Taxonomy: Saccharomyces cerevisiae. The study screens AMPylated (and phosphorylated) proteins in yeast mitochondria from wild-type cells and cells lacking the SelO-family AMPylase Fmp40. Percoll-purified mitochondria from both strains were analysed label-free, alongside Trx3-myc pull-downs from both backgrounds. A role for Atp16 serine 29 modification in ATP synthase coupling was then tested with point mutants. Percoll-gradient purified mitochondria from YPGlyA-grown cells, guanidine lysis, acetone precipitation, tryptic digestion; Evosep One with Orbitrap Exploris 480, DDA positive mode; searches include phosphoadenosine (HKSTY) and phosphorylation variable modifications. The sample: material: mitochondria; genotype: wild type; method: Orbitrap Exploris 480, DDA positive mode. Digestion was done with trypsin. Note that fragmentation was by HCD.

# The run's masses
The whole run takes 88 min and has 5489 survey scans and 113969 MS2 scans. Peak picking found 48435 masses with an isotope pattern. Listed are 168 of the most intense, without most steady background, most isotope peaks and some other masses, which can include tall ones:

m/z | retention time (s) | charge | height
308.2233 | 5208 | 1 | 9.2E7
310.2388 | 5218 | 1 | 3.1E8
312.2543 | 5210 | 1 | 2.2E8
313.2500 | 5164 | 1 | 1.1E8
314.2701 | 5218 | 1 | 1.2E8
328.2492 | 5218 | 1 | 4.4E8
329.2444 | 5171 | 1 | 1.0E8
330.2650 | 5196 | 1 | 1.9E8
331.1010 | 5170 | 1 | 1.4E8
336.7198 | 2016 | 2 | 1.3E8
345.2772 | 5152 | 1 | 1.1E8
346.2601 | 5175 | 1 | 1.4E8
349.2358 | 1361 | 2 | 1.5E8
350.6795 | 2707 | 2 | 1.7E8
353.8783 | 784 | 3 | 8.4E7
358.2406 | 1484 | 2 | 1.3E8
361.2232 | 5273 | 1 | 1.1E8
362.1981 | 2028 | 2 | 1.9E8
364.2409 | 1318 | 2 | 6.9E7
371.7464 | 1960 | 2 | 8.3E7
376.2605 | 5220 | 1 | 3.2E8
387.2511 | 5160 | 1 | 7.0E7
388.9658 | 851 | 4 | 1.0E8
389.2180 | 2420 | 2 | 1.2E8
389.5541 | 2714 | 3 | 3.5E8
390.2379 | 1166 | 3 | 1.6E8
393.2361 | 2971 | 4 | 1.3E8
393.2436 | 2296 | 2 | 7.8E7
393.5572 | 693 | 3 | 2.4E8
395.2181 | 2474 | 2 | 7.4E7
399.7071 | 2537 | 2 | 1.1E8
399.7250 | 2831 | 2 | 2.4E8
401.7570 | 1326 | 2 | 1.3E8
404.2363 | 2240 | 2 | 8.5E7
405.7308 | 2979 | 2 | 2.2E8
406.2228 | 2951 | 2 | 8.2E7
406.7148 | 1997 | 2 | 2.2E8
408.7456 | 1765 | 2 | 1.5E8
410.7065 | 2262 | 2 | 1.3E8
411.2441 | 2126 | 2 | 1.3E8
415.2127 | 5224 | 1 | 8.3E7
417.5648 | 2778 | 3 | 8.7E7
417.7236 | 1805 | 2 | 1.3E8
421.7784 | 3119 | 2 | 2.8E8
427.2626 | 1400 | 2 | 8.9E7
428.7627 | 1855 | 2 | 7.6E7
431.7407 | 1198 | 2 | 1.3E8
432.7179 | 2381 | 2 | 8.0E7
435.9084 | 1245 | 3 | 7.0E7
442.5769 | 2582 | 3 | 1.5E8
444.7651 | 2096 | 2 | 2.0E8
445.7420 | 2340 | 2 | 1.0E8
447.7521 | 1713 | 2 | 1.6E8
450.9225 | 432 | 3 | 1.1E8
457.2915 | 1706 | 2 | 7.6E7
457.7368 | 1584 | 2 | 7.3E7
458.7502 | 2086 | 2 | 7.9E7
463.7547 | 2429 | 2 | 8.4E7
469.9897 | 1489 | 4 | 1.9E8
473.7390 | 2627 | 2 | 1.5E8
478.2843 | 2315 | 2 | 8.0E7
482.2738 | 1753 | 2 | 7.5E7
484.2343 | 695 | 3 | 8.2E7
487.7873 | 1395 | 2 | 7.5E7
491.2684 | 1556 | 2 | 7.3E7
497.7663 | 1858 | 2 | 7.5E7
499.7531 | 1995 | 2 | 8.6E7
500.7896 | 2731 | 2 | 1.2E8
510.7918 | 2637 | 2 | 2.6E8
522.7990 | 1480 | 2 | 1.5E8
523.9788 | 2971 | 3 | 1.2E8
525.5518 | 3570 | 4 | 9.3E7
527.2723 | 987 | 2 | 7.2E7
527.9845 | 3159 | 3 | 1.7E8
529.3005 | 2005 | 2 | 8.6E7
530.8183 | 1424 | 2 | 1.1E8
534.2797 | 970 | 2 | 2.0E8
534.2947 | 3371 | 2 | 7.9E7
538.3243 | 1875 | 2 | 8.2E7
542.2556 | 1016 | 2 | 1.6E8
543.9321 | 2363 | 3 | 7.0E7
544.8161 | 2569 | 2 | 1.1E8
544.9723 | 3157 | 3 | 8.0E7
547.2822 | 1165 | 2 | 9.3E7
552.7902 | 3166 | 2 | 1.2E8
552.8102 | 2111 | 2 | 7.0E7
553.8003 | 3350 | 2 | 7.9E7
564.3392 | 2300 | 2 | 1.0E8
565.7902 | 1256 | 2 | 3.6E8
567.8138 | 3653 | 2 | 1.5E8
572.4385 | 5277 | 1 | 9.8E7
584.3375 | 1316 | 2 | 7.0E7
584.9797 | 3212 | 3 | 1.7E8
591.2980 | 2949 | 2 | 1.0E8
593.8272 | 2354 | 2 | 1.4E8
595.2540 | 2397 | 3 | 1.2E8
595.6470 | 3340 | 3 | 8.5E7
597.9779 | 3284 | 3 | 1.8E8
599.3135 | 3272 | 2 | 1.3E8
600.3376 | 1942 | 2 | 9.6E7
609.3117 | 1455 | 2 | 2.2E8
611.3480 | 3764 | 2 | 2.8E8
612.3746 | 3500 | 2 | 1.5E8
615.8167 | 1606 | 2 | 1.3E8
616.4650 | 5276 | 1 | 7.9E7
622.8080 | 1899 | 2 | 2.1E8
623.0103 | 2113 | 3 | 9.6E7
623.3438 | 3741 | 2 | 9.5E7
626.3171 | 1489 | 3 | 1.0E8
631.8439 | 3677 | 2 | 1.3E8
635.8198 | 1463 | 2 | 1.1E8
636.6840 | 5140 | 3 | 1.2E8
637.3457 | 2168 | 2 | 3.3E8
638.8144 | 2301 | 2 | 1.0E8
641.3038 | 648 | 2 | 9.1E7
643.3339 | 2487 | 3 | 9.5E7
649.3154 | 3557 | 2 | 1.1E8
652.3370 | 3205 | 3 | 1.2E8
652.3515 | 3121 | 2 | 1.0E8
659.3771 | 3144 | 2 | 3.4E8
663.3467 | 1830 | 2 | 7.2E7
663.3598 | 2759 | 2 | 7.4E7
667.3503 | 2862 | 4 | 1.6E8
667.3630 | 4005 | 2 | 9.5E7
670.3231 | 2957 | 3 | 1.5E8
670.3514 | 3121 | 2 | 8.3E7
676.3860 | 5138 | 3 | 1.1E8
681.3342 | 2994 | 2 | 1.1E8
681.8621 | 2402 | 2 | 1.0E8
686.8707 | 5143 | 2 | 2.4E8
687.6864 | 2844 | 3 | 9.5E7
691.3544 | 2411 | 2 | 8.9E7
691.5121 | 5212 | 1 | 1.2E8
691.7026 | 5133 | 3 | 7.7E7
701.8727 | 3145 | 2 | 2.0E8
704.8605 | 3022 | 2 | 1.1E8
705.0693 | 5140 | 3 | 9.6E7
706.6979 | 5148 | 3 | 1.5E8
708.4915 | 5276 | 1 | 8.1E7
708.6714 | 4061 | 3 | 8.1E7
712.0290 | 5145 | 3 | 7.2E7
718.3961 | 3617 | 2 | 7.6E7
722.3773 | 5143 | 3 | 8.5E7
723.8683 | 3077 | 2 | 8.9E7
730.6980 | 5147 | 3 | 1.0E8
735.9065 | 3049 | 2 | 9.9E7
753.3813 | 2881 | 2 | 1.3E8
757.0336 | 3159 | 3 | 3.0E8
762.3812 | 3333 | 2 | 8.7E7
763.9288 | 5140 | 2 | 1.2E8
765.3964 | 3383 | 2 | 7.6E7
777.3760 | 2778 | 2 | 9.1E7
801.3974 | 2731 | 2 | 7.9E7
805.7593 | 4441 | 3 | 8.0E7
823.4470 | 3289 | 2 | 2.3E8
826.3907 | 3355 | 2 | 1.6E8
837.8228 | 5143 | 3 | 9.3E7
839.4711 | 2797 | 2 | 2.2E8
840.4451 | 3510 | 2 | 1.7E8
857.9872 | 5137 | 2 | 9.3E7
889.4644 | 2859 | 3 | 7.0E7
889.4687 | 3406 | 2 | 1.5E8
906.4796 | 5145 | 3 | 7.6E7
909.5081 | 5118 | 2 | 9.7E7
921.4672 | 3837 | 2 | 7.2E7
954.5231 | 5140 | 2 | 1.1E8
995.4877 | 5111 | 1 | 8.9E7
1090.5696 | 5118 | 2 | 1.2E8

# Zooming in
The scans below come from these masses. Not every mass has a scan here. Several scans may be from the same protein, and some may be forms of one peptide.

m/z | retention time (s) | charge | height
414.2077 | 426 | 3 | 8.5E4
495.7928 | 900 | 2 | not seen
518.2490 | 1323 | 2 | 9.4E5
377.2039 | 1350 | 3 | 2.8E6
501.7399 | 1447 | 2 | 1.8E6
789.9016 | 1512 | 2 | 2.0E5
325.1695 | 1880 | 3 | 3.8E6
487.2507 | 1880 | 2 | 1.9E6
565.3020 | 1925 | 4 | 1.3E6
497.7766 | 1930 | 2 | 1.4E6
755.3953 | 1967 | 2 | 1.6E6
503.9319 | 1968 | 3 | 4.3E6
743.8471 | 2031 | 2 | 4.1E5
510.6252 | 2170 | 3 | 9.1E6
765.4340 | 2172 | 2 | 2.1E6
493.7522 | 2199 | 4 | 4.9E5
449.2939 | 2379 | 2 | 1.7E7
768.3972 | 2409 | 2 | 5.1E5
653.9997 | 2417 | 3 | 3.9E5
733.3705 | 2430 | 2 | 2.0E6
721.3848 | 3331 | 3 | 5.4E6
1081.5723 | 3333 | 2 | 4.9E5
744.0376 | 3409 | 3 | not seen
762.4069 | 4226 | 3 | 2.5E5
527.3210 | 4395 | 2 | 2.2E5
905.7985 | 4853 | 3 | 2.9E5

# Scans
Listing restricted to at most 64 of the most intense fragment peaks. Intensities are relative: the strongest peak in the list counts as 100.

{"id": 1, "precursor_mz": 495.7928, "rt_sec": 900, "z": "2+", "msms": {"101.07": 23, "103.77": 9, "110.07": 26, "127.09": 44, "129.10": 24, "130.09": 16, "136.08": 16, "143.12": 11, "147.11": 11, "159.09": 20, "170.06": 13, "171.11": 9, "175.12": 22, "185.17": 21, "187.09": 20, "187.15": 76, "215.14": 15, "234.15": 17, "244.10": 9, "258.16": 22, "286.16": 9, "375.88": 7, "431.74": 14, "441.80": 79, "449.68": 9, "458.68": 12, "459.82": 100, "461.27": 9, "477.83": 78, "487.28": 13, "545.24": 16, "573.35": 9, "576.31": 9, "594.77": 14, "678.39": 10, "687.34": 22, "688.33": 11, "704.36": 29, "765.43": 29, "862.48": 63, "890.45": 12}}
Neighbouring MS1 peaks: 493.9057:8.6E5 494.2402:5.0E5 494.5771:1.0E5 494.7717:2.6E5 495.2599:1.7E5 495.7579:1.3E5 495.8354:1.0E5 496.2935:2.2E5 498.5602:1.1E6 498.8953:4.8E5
Identified fragments:
* 175.12 = y1
* 678.39 = y5
* 765.43 = y6
* 862.48 = y7
* 431.74 = y7²⁺
* 487.28 = parent-NH3²⁺
* 101.07 = immonium Q
* 136.08 = immonium Y
Plausible peptides: {"KPSVLQYR": "high"}
Protein: Protein PET54 (PET54, P10834)

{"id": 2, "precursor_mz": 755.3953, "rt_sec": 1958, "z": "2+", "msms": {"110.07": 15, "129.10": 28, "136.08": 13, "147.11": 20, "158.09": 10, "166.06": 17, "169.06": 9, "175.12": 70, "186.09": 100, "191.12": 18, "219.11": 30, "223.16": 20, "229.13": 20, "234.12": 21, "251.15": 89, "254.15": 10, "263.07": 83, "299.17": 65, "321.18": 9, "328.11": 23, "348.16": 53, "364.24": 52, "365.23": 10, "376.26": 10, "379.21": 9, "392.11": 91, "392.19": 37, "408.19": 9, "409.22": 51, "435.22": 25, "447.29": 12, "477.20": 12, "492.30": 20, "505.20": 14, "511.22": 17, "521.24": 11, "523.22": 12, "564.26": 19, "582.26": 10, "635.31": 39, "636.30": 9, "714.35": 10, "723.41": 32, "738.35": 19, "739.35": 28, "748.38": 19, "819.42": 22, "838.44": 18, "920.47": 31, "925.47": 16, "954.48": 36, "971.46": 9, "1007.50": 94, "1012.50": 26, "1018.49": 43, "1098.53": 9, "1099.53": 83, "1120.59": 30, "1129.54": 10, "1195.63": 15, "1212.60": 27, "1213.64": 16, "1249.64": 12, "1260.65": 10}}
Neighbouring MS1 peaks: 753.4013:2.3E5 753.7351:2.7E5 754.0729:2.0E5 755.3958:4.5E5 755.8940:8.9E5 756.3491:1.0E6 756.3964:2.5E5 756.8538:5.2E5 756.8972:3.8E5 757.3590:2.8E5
Identified fragments:
* 147.11 = y1
* 408.19 = y3
* 523.22 = y4
* 636.30 = y5
* 1018.49 = y9
* 251.15 = b2
* 364.24 = b3
* 492.30 = b4
* 1249.64 = b11
* 129.10 = y1-H2O
* 1129.54 = y10-NH3
* 1195.63 = y11-CH4SO
* 379.21 = b7-H2O²⁺
* 223.16 = a2
* 110.07 = immonium H
Plausible peptides: {"LHLQPGEVLDM[Oxidation]NK": "very high"}
Protein: Large ribosomal subunit protein uL15m (MRPL10, P36520)
Another precursor seems to contribute: M[Oxidation]DEISTALAENSSK (2+, m/z 756.35): b2 263.07, y3 321.18, b3 392.11, y4 435.22, b4 505.20, y6 635.31, y7 748.38, y8 819.42, y9 920.47, y10 1007.50, y11 1120.59

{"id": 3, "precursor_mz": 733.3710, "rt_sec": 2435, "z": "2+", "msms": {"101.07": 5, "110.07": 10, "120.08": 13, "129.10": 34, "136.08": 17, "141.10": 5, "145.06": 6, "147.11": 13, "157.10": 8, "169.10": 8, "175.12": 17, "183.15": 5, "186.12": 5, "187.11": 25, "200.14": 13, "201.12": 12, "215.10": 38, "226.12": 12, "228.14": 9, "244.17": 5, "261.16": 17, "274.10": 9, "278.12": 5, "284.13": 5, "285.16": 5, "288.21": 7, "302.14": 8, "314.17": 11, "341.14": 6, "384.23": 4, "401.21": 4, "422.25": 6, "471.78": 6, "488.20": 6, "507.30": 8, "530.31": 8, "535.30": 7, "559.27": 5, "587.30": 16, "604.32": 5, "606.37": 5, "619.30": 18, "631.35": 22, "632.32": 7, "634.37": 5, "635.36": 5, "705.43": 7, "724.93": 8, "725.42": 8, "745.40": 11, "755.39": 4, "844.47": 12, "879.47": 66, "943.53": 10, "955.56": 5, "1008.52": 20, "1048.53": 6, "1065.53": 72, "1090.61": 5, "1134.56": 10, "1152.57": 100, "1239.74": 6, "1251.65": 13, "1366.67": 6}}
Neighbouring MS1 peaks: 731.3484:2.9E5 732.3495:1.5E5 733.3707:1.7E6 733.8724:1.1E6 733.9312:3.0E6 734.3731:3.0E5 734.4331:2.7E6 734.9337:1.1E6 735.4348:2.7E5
Identified fragments:
* 175.12 = y1
* 288.21 = y2
* 530.31 = y4
* 631.35 = y5
* 879.47 = y7
* 1008.52 = y8
* 1065.53 = y9
* 1152.57 = y10
* 1251.65 = y11
* 1366.67 = y12
* 215.10 = b2
* 314.17 = b3
* 401.21 = b4
* 1048.53 = y9-NH3
* 1134.56 = y10-H2O
* 187.11 = a2
* 145.06 = SG internal
* 274.10 = SGE internal
* 302.14 = DVS internal
* 101.07 = immonium Q
* 120.08 = immonium F
Plausible peptides: {"VDVSGEFTTNQLR": "very high"}
Protein: Protein PET54 (PET54, P10834)
Another precursor seems to contribute: QVGVQHIVVFVNK (2+, m/z 733.93): y1 147.11, b2 228.14, y2 261.16, b3 285.16, b4 384.23, y4 507.30, y5 606.37, y6 705.43

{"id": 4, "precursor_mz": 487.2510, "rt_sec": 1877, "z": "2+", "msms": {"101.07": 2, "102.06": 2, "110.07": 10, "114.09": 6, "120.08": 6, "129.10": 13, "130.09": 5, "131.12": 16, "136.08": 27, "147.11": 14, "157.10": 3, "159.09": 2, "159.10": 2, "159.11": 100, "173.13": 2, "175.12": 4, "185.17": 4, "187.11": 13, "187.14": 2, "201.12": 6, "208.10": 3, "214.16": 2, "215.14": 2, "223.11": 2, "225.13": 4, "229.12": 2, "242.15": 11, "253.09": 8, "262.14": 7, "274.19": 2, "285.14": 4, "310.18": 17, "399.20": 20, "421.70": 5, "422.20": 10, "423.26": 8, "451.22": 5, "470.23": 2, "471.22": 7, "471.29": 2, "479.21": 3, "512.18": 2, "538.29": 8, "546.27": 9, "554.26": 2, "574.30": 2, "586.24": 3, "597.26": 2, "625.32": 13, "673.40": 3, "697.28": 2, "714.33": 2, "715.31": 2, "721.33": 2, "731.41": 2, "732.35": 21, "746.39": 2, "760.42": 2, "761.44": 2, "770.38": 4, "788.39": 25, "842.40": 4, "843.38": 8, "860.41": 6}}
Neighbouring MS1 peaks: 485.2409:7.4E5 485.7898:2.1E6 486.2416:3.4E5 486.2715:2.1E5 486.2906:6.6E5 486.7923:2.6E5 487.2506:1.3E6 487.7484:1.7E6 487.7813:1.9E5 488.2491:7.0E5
Identified fragments:
* 147.11 = y1
* 262.14 = y2
* 399.20 = y3
* 546.27 = y4
* 732.35 = y5
* 860.41 = y6
* 242.15 = b2
* 129.10 = y1-H2O
* 130.09 = y1-NH3
* 842.40 = y6-H2O
* 843.38 = y6-NH3
* 421.70 = y6-H2O²⁺
* 422.20 = y6-NH3²⁺
* 225.13 = b2-NH3
* 214.16 = a2
* 471.22 = WFH internal
* 586.24 = WFHD internal
* 101.07 = immonium Q
* 110.07 = immonium H
* 120.08 = immonium F
* 159.09 = immonium W
Plausible peptides: {"IQWFHDK": "very high"}
Protein: Large ribosomal subunit protein uL15m (MRPL10, P36520)

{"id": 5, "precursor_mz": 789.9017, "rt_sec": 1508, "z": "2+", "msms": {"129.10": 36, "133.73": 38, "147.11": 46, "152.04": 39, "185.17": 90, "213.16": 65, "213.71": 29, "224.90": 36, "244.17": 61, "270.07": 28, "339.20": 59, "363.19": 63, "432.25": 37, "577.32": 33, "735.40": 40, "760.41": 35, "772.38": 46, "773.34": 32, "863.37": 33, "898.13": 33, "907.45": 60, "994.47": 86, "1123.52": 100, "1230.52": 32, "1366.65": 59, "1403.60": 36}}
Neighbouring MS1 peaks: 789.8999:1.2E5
Identified fragments:
* 147.11 = y1
* 363.19 = y3
* 577.32 = y5
* 735.40 = y7
* 907.45 = y9
* 994.47 = y10
* 1123.52 = y11
* 1366.65 = y14
* 213.16 = b2
* 129.10 = y1-H2O
* 339.20 = b4-H2O
* 185.17 = a2
Plausible peptides: {"VLGSVESGN[Deamidated]SATISEK": "very high"}
Protein: Protein PET54 (PET54, P10834)

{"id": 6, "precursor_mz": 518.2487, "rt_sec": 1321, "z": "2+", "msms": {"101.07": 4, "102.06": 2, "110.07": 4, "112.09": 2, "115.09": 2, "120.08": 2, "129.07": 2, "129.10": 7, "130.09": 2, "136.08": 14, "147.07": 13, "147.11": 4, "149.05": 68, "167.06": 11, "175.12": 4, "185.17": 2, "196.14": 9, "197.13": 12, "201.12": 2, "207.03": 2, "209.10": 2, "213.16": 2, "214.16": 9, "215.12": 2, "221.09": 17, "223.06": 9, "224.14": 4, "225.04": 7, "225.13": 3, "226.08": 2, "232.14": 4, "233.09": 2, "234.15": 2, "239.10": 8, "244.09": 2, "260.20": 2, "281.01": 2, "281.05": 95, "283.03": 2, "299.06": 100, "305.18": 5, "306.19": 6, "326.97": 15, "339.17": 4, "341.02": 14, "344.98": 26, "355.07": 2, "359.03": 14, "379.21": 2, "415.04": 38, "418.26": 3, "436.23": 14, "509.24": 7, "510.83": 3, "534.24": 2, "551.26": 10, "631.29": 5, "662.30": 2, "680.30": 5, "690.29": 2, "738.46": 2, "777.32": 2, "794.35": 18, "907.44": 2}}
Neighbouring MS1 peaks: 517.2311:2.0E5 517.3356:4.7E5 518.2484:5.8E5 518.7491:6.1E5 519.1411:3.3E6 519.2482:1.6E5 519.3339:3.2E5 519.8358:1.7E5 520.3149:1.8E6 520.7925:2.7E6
Identified fragments:
* 175.12 = y1
* 232.14 = y2
* 379.21 = y3
* 436.23 = y4
* 551.26 = y5
* 680.30 = y6
* 794.35 = y7
* 907.44 = y8
* 215.12 = y2-NH3
* 534.24 = y5-NH3
* 662.30 = y6-H2O
* 777.32 = y7-NH3
* 224.14 = b2-H2O
* 225.13 = b2-NH3
* 339.17 = b3-NH3
* 101.07 = a1
* 214.16 = a2
* 509.24 = parent-H2O²⁺
* 102.06 = immonium E
* 112.09 = immonium R-NH3
* 120.08 = immonium F
Plausible peptides: {"QLNEDGFGR": "very high"}
Protein: Uncharacterized protein YKL018C-A (YKL018C-A, Q3E7A7)

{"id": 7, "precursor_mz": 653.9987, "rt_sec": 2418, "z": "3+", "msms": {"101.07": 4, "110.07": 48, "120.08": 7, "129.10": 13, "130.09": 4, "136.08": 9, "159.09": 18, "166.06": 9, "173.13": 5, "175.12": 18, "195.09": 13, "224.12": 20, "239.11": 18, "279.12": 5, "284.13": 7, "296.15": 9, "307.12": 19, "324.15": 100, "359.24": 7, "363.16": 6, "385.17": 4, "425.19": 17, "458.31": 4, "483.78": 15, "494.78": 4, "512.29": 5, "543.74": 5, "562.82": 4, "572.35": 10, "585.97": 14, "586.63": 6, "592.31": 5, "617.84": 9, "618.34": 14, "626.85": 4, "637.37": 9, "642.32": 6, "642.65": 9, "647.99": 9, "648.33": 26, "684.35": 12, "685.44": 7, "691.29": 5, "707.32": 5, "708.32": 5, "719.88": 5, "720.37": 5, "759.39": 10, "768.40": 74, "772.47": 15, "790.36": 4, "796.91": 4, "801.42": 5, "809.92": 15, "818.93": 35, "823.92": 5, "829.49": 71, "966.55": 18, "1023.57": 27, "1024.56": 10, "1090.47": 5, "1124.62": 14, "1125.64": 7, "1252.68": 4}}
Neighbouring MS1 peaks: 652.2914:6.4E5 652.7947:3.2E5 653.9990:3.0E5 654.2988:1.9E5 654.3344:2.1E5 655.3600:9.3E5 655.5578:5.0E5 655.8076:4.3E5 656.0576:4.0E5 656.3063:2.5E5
Identified fragments:
* 175.12 = y1
* 359.24 = y3
* 458.31 = y4
* 572.35 = y5
* 685.44 = y6
* 772.47 = y7
* 829.49 = y8
* 966.55 = y9
* 483.78 = y9²⁺
* 1023.57 = y10
* 512.29 = y10²⁺
* 1124.62 = y11
* 562.82 = y11²⁺
* 1252.68 = y12
* 626.85 = y12²⁺
* 684.35 = y13²⁺
* 719.88 = y14²⁺
* 768.40 = y15²⁺
* 818.93 = y16²⁺
* 324.15 = b2
* 425.19 = b3
* 708.32 = b6
* 617.84 = y12-H2O²⁺
* 618.34 = y12-NH3²⁺
* 759.39 = y15-H2O²⁺
* 809.92 = y16-H2O²⁺
* 296.15 = a2
* 647.99 = parent-H2O³⁺
* 648.33 = parent-NH3³⁺
* 195.09 = GH internal
* 239.11 = HT internal
* 284.13 = PAD internal
* 101.07 = immonium Q
* 110.07 = immonium H
* 159.09 = immonium W
Plausible peptides: {"WHTPADQTGHGSLNVALR": "very high"}
Protein: Isocitrate dehydrogenase [NAD] subunit 1, mitochondrial (IDH1, P28834)

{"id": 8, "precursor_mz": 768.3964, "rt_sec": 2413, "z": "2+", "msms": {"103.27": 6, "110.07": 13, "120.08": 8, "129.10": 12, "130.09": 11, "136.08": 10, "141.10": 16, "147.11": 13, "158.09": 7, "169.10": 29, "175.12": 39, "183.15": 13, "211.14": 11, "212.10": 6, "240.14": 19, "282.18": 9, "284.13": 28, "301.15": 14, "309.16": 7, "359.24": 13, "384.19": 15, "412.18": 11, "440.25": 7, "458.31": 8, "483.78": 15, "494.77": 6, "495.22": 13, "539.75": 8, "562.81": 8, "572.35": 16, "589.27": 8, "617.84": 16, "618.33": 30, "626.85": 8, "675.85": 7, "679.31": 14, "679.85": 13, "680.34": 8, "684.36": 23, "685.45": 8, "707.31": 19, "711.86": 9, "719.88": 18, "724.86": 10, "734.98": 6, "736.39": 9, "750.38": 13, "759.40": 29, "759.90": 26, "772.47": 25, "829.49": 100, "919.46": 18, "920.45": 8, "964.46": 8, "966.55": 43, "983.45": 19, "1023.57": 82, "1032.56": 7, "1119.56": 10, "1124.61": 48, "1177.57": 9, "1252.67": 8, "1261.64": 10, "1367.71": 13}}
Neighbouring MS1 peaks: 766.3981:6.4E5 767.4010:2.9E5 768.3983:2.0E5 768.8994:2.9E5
Against scan 7, this peptide measures about 424.20 Da lighter. The peaks in common include that scan's y9²⁺, y10, y11, y11²⁺, y12, y12²⁺, y13²⁺ and y14²⁺. Shifted by that mass: scan 7's b6 to 284.13 (b3 here).
Identified fragments:
* 175.12 = y1
* 359.24 = y3
* 458.31 = y4
* 572.35 = y5
* 685.45 = y6
* 772.47 = y7
* 829.49 = y8
* 966.55 = y9
* 483.78 = y9²⁺
* 1023.57 = y10
* 1124.61 = y11
* 562.81 = y11²⁺
* 1252.67 = y12
* 626.85 = y12²⁺
* 1367.71 = y13
* 684.36 = y13²⁺
* 719.88 = y14²⁺
* 169.10 = b2
* 284.13 = b3
* 412.18 = b4
* 707.31 = b7
* 964.46 = b10
* 539.75 = b11²⁺
* 1177.57 = b12
* 158.09 = y1-NH3
* 617.84 = y12-H2O²⁺
* 618.33 = y12-NH3²⁺
* 675.85 = y13-NH3²⁺
* 495.22 = b5-H2O
* 141.10 = a2
* 384.19 = a4
* 759.40 = parent-H2O²⁺
* 759.90 = parent-NH3²⁺
* 110.07 = immonium H
Plausible peptides: {"PADQTGHGSLNVALR": "high"}
Protein: Isocitrate dehydrogenase [NAD] subunit 1, mitochondrial (IDH1, P28834)

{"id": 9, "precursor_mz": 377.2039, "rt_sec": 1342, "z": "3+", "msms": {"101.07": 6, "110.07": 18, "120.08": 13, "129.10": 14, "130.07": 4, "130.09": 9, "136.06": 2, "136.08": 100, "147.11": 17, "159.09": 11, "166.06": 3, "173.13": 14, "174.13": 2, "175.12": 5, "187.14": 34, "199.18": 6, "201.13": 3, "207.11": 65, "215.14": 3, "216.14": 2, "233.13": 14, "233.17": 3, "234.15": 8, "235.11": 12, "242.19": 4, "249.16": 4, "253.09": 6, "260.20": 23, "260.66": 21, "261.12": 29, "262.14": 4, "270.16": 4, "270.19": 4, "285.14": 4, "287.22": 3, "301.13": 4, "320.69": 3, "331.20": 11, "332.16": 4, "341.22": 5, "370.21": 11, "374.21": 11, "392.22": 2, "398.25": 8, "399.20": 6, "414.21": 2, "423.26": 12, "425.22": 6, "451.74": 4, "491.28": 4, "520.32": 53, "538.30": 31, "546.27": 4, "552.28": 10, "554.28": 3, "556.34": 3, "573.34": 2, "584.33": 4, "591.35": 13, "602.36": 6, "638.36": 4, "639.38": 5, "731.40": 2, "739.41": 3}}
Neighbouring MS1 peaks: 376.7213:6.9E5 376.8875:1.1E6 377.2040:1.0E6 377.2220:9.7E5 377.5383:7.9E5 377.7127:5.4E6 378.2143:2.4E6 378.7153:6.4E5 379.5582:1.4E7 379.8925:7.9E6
Compared with scan 4, this peptide measures about 156.10 Da heavier. Shared peaks include that scan's y1, y2, y3 and y4. Shifted by that mass: scan 4's b2 to 398.25 (b3 here).
Identified fragments:
* 147.11 = y1
* 262.14 = y2
* 399.20 = y3
* 546.27 = y4
* 270.19 = b2
* 398.25 = b3
* 584.33 = b4
* 731.40 = b5
* 129.10 = y1-H2O
* 130.09 = y1-NH3
* 556.34 = a4
* 101.07 = immonium Q
* 110.07 = immonium H
* 120.08 = immonium F
* 159.09 = immonium W
Plausible peptides: {"RIQWFHDK": "high"}
Protein: Large ribosomal subunit protein uL15m (MRPL10, P36520)

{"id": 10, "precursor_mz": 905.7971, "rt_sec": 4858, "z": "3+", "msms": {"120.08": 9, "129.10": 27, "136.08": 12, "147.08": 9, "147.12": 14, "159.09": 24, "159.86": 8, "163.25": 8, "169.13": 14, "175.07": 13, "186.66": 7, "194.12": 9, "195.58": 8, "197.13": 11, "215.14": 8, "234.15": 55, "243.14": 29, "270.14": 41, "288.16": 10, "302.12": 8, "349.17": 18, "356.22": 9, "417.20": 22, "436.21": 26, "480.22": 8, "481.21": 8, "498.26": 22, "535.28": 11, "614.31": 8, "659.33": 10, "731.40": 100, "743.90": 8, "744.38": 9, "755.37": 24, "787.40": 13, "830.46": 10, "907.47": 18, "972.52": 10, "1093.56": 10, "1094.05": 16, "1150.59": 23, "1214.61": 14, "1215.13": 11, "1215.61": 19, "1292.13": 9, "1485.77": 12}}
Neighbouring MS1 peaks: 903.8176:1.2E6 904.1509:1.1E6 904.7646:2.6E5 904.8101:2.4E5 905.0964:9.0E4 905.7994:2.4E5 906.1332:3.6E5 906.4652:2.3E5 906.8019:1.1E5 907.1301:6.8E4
Identified fragments:
* 147.12 = y1
* 234.15 = y2
* 349.17 = y3
* 436.21 = y4
* 535.28 = y5
* 731.40 = y7
* 1485.77 = y13
* 1093.56 = y19²⁺
* 1214.61 = y21²⁺
* 175.07 = b2
* 288.16 = b3
* 417.20 = b4
* 659.33 = b6
* 129.10 = y1-H2O
* 270.14 = b3-H2O
* 147.08 = a2
* 169.13 = VP-CO internal
* 197.13 = VP internal
* 215.14 = LE-CO internal
* 243.14 = LE internal
* 302.12 = DW internal
* 356.22 = LEI internal
* 498.26 = PVVSN[Deamidated] internal
* 755.37 = PEKDWV internal
* 159.09 = immonium W
* 1094.05 = y19²⁺ iso1
Plausible peptides: {"SSLEIELEELSPEKDWVPVVSN[Deamidated]SK": "very high"}
Protein: Large ribosomal subunit protein uL15m (MRPL10, P36520)

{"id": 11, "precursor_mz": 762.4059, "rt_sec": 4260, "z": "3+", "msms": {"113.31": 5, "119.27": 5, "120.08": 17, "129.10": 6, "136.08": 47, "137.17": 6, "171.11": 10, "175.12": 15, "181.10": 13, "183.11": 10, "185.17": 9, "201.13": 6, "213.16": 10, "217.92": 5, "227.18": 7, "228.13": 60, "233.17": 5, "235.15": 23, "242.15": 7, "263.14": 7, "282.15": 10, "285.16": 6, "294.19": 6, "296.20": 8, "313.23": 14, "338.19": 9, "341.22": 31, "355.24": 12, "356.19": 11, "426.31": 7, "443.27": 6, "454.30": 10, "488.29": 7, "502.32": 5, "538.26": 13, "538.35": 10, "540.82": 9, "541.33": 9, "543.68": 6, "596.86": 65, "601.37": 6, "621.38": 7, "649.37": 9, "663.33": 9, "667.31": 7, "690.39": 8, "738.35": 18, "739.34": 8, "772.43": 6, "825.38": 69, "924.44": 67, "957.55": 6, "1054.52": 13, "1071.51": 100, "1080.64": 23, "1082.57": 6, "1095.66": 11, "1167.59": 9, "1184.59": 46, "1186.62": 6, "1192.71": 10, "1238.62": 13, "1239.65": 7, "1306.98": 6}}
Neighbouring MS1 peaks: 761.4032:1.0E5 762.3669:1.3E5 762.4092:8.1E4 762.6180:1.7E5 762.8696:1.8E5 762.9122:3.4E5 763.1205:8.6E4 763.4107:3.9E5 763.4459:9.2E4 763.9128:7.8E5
Identified fragments: no assignments
Plausible peptides: unknown
Some peaks fit a peptide that may have been co-isolated: GAVLLFVSAEAEYR (2+, m/z 762.91): y1 175.12, b3 228.13, y2 338.19, b4 341.22, b5 454.30, y4 538.26, b6 601.37, y5 667.31, y7 825.38, y8 924.44, y9 1071.51, y10 1184.59

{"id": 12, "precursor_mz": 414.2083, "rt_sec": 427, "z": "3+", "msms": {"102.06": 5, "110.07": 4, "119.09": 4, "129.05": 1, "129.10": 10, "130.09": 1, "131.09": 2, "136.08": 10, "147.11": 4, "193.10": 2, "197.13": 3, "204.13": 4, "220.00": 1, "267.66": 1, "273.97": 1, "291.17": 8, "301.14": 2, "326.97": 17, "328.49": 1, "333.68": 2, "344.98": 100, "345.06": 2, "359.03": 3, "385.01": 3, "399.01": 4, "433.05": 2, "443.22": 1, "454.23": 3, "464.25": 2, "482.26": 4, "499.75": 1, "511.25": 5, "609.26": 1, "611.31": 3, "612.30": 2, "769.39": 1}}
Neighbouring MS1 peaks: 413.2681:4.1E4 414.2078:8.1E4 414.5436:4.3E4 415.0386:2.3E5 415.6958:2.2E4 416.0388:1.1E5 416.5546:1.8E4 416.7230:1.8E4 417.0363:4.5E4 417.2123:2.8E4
Identified fragments:
* 147.11 = y1
* 204.13 = y2
* 291.17 = y3
* 454.23 = y4
* 511.25 = y5
* 612.30 = y6
* 499.75 = y9²⁺
* 129.10 = y1-H2O
* 130.09 = y1-NH3
* 482.26 = b4-H2O
* 611.31 = b5-H2O
* 102.06 = a1
* 136.08 = immonium Y
Plausible peptides: {"ELKEETGYSGK": "very high"}
Protein: ADP-ribose pyrophosphatase (YSA1, Q01976)

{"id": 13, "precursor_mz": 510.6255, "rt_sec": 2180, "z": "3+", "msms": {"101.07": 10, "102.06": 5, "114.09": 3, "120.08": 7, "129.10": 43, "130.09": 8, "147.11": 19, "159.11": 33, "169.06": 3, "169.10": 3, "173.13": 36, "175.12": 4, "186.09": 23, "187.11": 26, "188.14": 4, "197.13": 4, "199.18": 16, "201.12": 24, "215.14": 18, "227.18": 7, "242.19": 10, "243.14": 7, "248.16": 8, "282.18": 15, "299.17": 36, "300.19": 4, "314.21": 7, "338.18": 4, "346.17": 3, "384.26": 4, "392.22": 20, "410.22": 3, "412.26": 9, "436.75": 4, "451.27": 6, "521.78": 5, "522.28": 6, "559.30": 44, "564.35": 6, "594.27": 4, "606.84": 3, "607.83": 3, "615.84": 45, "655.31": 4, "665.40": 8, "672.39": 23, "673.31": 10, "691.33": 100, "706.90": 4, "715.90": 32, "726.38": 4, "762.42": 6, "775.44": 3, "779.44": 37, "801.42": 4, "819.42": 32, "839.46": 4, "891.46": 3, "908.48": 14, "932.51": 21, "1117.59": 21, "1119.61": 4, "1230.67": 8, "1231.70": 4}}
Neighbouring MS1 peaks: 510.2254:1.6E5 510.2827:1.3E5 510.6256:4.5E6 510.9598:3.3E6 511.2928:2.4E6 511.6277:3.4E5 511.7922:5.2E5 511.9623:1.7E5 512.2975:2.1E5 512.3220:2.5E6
Identified fragments:
* 147.11 = y1
* 248.16 = y2
* 392.22 = y4
* 594.27 = y6
* 691.33 = y7
* 346.17 = y7²⁺
* 819.42 = y8
* 410.22 = y8²⁺
* 932.51 = y9
* 1117.59 = y11
* 559.30 = y11²⁺
* 1230.67 = y12
* 615.84 = y12²⁺
* 672.39 = y13²⁺
* 715.90 = y14²⁺
* 187.11 = b2
* 300.19 = b3
* 129.10 = y1-H2O
* 130.09 = y1-NH3
* 801.42 = y8-H2O
* 521.78 = y10-H2O²⁺
* 522.28 = y10-NH3²⁺
* 606.84 = y12-H2O²⁺
* 706.90 = y14-H2O²⁺
* 169.10 = b2-H2O
* 282.18 = b3-H2O
* 159.11 = a2
* 173.13 = SI-CO internal
* 186.09 = GQ internal
* 199.18 = IL-CO internal
* 201.12 = SI internal
* 227.18 = IL internal
* 242.19 = LK internal
* 299.17 = LGQ internal
* 314.21 = SIL internal
* 412.26 = ILGQ internal
* 101.07 = immonium Q
Plausible peptides: {"VSILGQLKPSDGSTK": "very high"}
Protein: Large ribosomal subunit protein uL15m (MRPL10, P36520)

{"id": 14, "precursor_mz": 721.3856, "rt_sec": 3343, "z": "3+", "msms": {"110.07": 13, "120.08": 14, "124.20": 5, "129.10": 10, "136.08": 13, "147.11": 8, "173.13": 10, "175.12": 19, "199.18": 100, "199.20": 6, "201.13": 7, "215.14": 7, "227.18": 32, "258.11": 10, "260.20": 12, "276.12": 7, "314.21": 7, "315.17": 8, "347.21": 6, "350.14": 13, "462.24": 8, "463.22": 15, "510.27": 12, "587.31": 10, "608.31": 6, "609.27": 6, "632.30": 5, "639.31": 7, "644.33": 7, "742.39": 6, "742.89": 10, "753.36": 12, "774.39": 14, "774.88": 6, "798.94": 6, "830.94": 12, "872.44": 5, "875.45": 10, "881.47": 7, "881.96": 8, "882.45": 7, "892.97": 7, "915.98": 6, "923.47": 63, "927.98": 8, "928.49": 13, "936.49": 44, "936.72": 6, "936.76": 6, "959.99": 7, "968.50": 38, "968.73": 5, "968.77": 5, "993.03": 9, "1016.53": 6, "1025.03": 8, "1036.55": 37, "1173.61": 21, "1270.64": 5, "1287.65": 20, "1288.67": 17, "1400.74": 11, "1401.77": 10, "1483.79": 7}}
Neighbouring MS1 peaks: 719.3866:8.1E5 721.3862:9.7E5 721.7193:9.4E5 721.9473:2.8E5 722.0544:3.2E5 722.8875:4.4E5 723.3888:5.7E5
Identified fragments:
* 175.12 = y1
* 347.21 = y3
* 510.27 = y4
* 639.31 = y5
* 753.36 = y6
* 923.47 = y8
* 462.24 = y8²⁺
* 1036.55 = y9
* 1173.61 = y10
* 587.31 = y10²⁺
* 1287.65 = y11
* 644.33 = y11²⁺
* 1400.74 = y12
* 774.39 = y13²⁺
* 830.94 = y14²⁺
* 881.47 = y15²⁺
* 968.50 = y17²⁺
* 1025.03 = y18²⁺
* 227.18 = b2
* 314.21 = b3
* 1270.64 = y11-NH3
* 742.39 = y13-CH4SO²⁺
* 798.94 = y14-CH4SO²⁺
* 872.44 = y15-H2O²⁺
* 915.98 = y16-H2O²⁺
* 936.49 = y17-CH4SO²⁺
* 959.99 = y17-NH3²⁺
* 993.03 = y18-CH4SO²⁺
* 1016.53 = y18-NH3²⁺
* 199.18 = a2
* 173.13 = LS-CO internal
* 201.13 = LS internal
* 215.14 = TL internal
* 258.11 = SST-H2O internal
* 276.12 = SST internal
* 110.07 = immonium H
* 136.08 = immonium Y
* 742.89 = y13-CH4SO²⁺ iso1
* 881.96 = y15²⁺ iso1
Plausible peptides: {"ILSSTLM[Oxidation]LNHLGLNEYATR": "very high"}
Protein: Isocitrate dehydrogenase [NAD] subunit 1, mitochondrial (IDH1, P28834)

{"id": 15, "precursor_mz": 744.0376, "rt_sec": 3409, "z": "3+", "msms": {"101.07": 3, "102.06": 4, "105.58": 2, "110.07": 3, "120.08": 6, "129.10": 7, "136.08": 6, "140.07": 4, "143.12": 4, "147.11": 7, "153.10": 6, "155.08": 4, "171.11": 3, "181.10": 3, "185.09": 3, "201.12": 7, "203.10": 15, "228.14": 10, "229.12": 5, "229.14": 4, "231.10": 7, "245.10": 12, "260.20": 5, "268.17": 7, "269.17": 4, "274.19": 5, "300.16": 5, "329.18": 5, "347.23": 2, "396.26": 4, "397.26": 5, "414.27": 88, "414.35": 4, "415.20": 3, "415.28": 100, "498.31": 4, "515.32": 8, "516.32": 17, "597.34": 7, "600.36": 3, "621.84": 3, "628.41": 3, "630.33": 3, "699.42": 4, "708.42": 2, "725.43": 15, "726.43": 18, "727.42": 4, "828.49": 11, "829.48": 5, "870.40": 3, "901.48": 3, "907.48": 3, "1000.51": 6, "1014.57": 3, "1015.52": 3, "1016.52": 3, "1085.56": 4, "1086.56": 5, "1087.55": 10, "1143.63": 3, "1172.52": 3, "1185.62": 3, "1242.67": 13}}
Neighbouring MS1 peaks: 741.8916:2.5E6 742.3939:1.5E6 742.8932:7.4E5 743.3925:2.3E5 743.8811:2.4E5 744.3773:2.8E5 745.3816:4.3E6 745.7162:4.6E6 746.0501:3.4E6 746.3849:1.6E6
Identified fragments:
* 147.11 = y1
* 260.20 = y2
* 347.23 = y3
* 828.49 = y8
* 1143.63 = y11
* 907.48 = y17²⁺
* 1000.51 = y19²⁺
* 231.10 = b2
* 129.10 = y1-H2O
* 203.10 = a2
* 102.06 = immonium E
* 110.07 = immonium H
* 120.08 = immonium F
Plausible peptides: {"TEGEFSGLEHESVPGVVESLK": "high"}
Protein: Isocitrate dehydrogenase [NAD] subunit 1, mitochondrial (IDH1, P28834)

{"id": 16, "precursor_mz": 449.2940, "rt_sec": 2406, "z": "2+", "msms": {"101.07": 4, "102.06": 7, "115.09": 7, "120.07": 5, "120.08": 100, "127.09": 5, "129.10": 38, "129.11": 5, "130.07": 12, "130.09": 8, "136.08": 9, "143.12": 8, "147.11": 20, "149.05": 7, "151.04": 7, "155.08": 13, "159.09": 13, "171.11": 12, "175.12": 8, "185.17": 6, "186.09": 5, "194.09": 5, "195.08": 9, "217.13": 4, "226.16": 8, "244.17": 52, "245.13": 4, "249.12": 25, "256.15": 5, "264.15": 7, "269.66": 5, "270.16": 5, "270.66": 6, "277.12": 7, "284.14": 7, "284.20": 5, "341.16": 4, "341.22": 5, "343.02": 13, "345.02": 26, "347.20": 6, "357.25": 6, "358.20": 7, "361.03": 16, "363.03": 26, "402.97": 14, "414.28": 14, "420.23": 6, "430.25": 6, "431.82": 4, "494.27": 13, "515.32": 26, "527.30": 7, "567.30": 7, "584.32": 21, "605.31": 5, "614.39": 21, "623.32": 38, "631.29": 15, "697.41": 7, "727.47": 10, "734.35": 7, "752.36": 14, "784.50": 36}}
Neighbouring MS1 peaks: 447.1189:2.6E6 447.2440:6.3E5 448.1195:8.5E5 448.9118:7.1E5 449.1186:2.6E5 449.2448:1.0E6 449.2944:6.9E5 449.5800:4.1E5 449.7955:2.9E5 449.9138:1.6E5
Identified fragments:
* 147.11 = y1
* 357.25 = y3
* 414.28 = y4
* 515.32 = y5
* 614.39 = y6
* 727.47 = y7
* 784.50 = y8
* 171.11 = b2
* 284.20 = b3
* 129.10 = y1-H2O
* 130.09 = y1-NH3
* 143.12 = a2
Plausible peptides: {"LGLVTGPIK": "high"}
Protein: Large ribosomal subunit protein uL15m (MRPL10, P36520)

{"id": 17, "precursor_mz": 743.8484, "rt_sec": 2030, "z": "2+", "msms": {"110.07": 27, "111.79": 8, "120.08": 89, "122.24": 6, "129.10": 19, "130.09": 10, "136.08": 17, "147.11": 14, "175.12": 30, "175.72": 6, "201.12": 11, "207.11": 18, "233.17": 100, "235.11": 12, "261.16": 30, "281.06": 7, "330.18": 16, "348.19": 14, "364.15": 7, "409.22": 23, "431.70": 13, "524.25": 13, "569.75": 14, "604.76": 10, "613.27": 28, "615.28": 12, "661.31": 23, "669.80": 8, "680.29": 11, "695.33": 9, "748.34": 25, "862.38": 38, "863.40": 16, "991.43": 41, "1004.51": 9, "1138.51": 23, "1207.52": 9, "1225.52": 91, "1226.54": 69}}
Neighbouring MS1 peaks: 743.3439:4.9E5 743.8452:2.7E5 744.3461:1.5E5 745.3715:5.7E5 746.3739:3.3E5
Identified fragments:
* 175.12 = y1
* 409.22 = y3
* 524.25 = y4
* 661.31 = y5
* 748.34 = y6
* 862.38 = y7
* 431.70 = y7²⁺
* 991.43 = y8
* 1138.51 = y9
* 569.75 = y9²⁺
* 1225.52 = y10
* 613.27 = y10²⁺
* 669.80 = y11²⁺
* 261.16 = b2
* 348.19 = b3
* 1207.52 = y10-H2O
* 604.76 = y10-NH3²⁺
* 330.18 = b3-H2O
* 233.17 = a2
* 201.12 = IS internal
* 207.11 = SF-CO internal
* 235.11 = SF internal
* 110.07 = immonium H
* 120.08 = immonium F
* 136.08 = immonium Y
Plausible peptides: {"FISFENSHDAYR via the M+1 peak": "very high"}
Protein: Protein PET54 (PET54, P10834)

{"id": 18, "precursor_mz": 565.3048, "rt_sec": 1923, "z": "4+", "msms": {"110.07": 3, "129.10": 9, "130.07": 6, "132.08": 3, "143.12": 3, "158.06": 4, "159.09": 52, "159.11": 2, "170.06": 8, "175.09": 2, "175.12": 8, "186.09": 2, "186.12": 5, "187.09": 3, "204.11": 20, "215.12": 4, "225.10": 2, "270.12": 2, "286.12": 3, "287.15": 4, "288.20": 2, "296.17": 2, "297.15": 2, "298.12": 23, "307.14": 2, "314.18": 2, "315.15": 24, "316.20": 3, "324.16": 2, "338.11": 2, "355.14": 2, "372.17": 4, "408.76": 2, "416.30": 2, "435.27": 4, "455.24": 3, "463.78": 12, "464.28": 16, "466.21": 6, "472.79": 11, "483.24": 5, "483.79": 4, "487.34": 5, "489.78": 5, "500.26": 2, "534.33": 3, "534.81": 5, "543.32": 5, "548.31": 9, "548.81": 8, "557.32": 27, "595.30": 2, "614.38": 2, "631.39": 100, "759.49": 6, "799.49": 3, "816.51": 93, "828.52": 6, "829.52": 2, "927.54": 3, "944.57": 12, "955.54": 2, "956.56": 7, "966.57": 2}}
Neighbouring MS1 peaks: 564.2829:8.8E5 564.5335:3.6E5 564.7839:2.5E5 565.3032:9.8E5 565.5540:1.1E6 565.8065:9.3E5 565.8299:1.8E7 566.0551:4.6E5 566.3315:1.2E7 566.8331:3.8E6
Identified fragments:
* 416.30 = y3
* 487.34 = y4
* 595.30 = b5
* 129.10 = y1-H2O
* 143.12 = a2
* 110.07 = immonium H
* 159.09 = immonium W
Plausible peptides: {"GLWHTPADQTGHGSLNVALRK": "low"}
Protein: Isocitrate dehydrogenase [NAD] subunit 1, mitochondrial (IDH1, P28834), if the peptide is right

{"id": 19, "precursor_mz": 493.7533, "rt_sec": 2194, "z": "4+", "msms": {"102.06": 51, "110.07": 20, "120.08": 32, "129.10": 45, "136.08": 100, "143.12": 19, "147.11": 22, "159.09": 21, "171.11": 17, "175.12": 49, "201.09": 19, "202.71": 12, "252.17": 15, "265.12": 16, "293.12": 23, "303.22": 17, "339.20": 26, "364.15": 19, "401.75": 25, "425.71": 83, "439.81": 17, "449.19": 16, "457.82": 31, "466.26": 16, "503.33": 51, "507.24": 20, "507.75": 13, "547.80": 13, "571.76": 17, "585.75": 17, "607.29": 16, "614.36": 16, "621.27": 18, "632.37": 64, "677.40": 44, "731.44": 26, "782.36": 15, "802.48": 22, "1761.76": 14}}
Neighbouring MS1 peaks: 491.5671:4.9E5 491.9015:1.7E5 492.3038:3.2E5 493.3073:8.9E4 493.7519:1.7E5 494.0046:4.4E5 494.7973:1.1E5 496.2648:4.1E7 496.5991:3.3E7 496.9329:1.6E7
Identified fragments:
* 175.12 = y1
* 303.22 = y2
* 503.33 = y4
* 252.17 = y4²⁺
* 632.37 = y5
* 731.44 = y6
* 802.48 = y7
* 401.75 = y7²⁺
* 466.26 = y8²⁺
* 547.80 = y9²⁺
* 585.75 = b10²⁺
* 621.27 = b11²⁺
* 614.36 = y5-H2O
* 143.12 = AV-CO internal
* 171.11 = AV internal
* 201.09 = EA internal
* 265.12 = YE-CO internal
* 293.12 = YE internal
* 364.15 = YEA internal
* 102.06 = immonium E
* 110.07 = immonium H
* 136.08 = immonium Y
Plausible peptides: {"[Gln->pyro-Glu]-QTDHKEGVYEAVESLKR": "very high"}
Protein: Isocitrate dehydrogenase [NAD] subunit 1, mitochondrial (IDH1, P28834)

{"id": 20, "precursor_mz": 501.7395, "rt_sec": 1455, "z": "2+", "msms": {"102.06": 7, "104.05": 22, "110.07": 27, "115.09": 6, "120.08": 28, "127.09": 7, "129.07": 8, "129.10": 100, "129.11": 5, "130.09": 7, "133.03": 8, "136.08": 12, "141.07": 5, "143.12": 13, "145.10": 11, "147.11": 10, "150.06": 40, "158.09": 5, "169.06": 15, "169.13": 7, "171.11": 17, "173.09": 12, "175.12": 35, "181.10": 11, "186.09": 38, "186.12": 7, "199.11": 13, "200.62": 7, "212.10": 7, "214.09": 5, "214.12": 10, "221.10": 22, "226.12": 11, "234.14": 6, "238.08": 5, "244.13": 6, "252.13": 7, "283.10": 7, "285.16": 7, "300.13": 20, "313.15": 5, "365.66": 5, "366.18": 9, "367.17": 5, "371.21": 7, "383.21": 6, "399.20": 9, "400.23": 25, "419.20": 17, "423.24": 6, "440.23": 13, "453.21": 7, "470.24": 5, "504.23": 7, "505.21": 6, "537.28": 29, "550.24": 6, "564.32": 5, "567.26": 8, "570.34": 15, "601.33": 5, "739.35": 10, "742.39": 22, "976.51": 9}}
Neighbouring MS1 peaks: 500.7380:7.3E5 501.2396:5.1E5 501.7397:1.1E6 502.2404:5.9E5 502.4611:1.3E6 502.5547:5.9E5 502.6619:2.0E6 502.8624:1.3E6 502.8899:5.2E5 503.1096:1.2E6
Identified fragments:
* 150.06 = y1
* 221.10 = y2
* 419.20 = y4
* 186.09 = b2
* 300.13 = b3
* 399.20 = b4
* 470.24 = b5
* 169.06 = b2-NH3
* 283.10 = b3-NH3
* 453.21 = b5-NH3
* 567.26 = b6-NH3
* 158.09 = a2
* 371.21 = a4
* 285.16 = NVA internal
* 104.05 = immonium M
Plausible peptides: {"GQNVANPTAM": "very high"}
Protein: Isocitrate dehydrogenase [NAD] subunit 1, mitochondrial (IDH1, P28834)

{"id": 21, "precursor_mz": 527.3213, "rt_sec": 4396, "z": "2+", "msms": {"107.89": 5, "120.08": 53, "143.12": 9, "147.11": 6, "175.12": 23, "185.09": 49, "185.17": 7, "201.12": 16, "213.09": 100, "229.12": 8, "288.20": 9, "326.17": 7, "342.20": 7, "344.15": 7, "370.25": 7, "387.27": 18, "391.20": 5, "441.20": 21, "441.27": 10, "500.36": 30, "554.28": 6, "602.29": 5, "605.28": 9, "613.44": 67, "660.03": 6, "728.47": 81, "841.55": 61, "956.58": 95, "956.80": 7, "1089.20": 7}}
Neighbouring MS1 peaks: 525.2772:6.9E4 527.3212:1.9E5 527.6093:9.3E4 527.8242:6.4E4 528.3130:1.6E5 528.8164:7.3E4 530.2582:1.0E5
Identified fragments:
* 175.12 = y1
* 288.20 = y2
* 387.27 = y3
* 500.36 = y4
* 613.44 = y5
* 728.47 = y6
* 841.55 = y7
* 956.58 = y8
* 213.09 = b2
* 326.17 = b3
* 441.20 = b4
* 554.28 = b5
* 370.25 = y3-NH3
* 185.09 = a2
* 201.12 = DI-CO internal
* 229.12 = DI internal
* 342.20 = IDL internal
* 344.15 = DID internal
* 441.27 = DLIV internal
Plausible peptides: {"PDIDLIVIR": "very high"}
Protein: Isocitrate dehydrogenase [NAD] subunit 1, mitochondrial (IDH1, P28834)

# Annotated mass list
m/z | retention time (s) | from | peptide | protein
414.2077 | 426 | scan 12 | ELKEETGYSGK | YSA1
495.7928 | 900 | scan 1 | KPSVLQYR | PET54
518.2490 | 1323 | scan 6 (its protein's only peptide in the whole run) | QLNEDGFGR | YKL018C-A (rests on one peptide)
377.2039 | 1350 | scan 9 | RIQWFHDK | MRPL10
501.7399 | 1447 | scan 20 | GQNVANPTAM | IDH1
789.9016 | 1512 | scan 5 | VLGSVESGN[Deamidated]SATISEK | PET54
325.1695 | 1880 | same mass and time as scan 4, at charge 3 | IQWFHDK | MRPL10
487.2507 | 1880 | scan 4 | IQWFHDK | MRPL10
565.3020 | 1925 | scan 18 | GLWHTPADQTGHGSLNVALRK (uncertain) | IDH1, if the peptide is right
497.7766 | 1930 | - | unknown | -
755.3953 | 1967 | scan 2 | LHLQPGEVLDM[Oxidation]NK | MRPL10
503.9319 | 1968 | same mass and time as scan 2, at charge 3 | LHLQPGEVLDM[Oxidation]NK | MRPL10
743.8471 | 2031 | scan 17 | FISFENSHDAYR via the M+1 peak | PET54
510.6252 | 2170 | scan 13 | VSILGQLKPSDGSTK | MRPL10
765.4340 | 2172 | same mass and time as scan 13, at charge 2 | VSILGQLKPSDGSTK | MRPL10
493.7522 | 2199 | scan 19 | [Gln->pyro-Glu]-QTDHKEGVYEAVESLKR | IDH1
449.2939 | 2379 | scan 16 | LGLVTGPIK | MRPL10
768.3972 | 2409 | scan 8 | PADQTGHGSLNVALR | IDH1
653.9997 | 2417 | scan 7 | WHTPADQTGHGSLNVALR | IDH1
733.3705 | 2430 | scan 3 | VDVSGEFTTNQLR | PET54
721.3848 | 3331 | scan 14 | ILSSTLM[Oxidation]LNHLGLNEYATR | IDH1
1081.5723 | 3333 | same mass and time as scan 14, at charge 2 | ILSSTLM[Oxidation]LNHLGLNEYATR | IDH1
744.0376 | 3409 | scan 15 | TEGEFSGLEHESVPGVVESLK | IDH1
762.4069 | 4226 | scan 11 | unknown | -
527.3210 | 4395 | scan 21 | PDIDLIVIR | IDH1
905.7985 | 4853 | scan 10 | SSLEIELEELSPEKDWVPVVSN[Deamidated]SK | MRPL10

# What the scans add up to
- Scans 1, 3, 5 and 17: 4 peptides of Protein PET54 (PET54, P10834). These scans cover residues 21-36, 50-57, 174-186 and 241-252 of its 293 residues.
- Scans 2, 4, 9, 10, 13 and 16: 6 peptides of Large ribosomal subunit protein uL15m (MRPL10, P36520). These scans cover residues 58-72, 137-144, 147-159, 163-171 and 290-313 of its 322 residues.
- Scans 7, 8, 14, 15, 19, 20 and 21: 7 peptides of Isocitrate dehydrogenase [NAD] subunit 1, mitochondrial (IDH1, P28834). These scans cover residues 67-83, 92-109, 132-140, 143-163 and 293-321 of its 360 residues. Scan 18 may belong here too.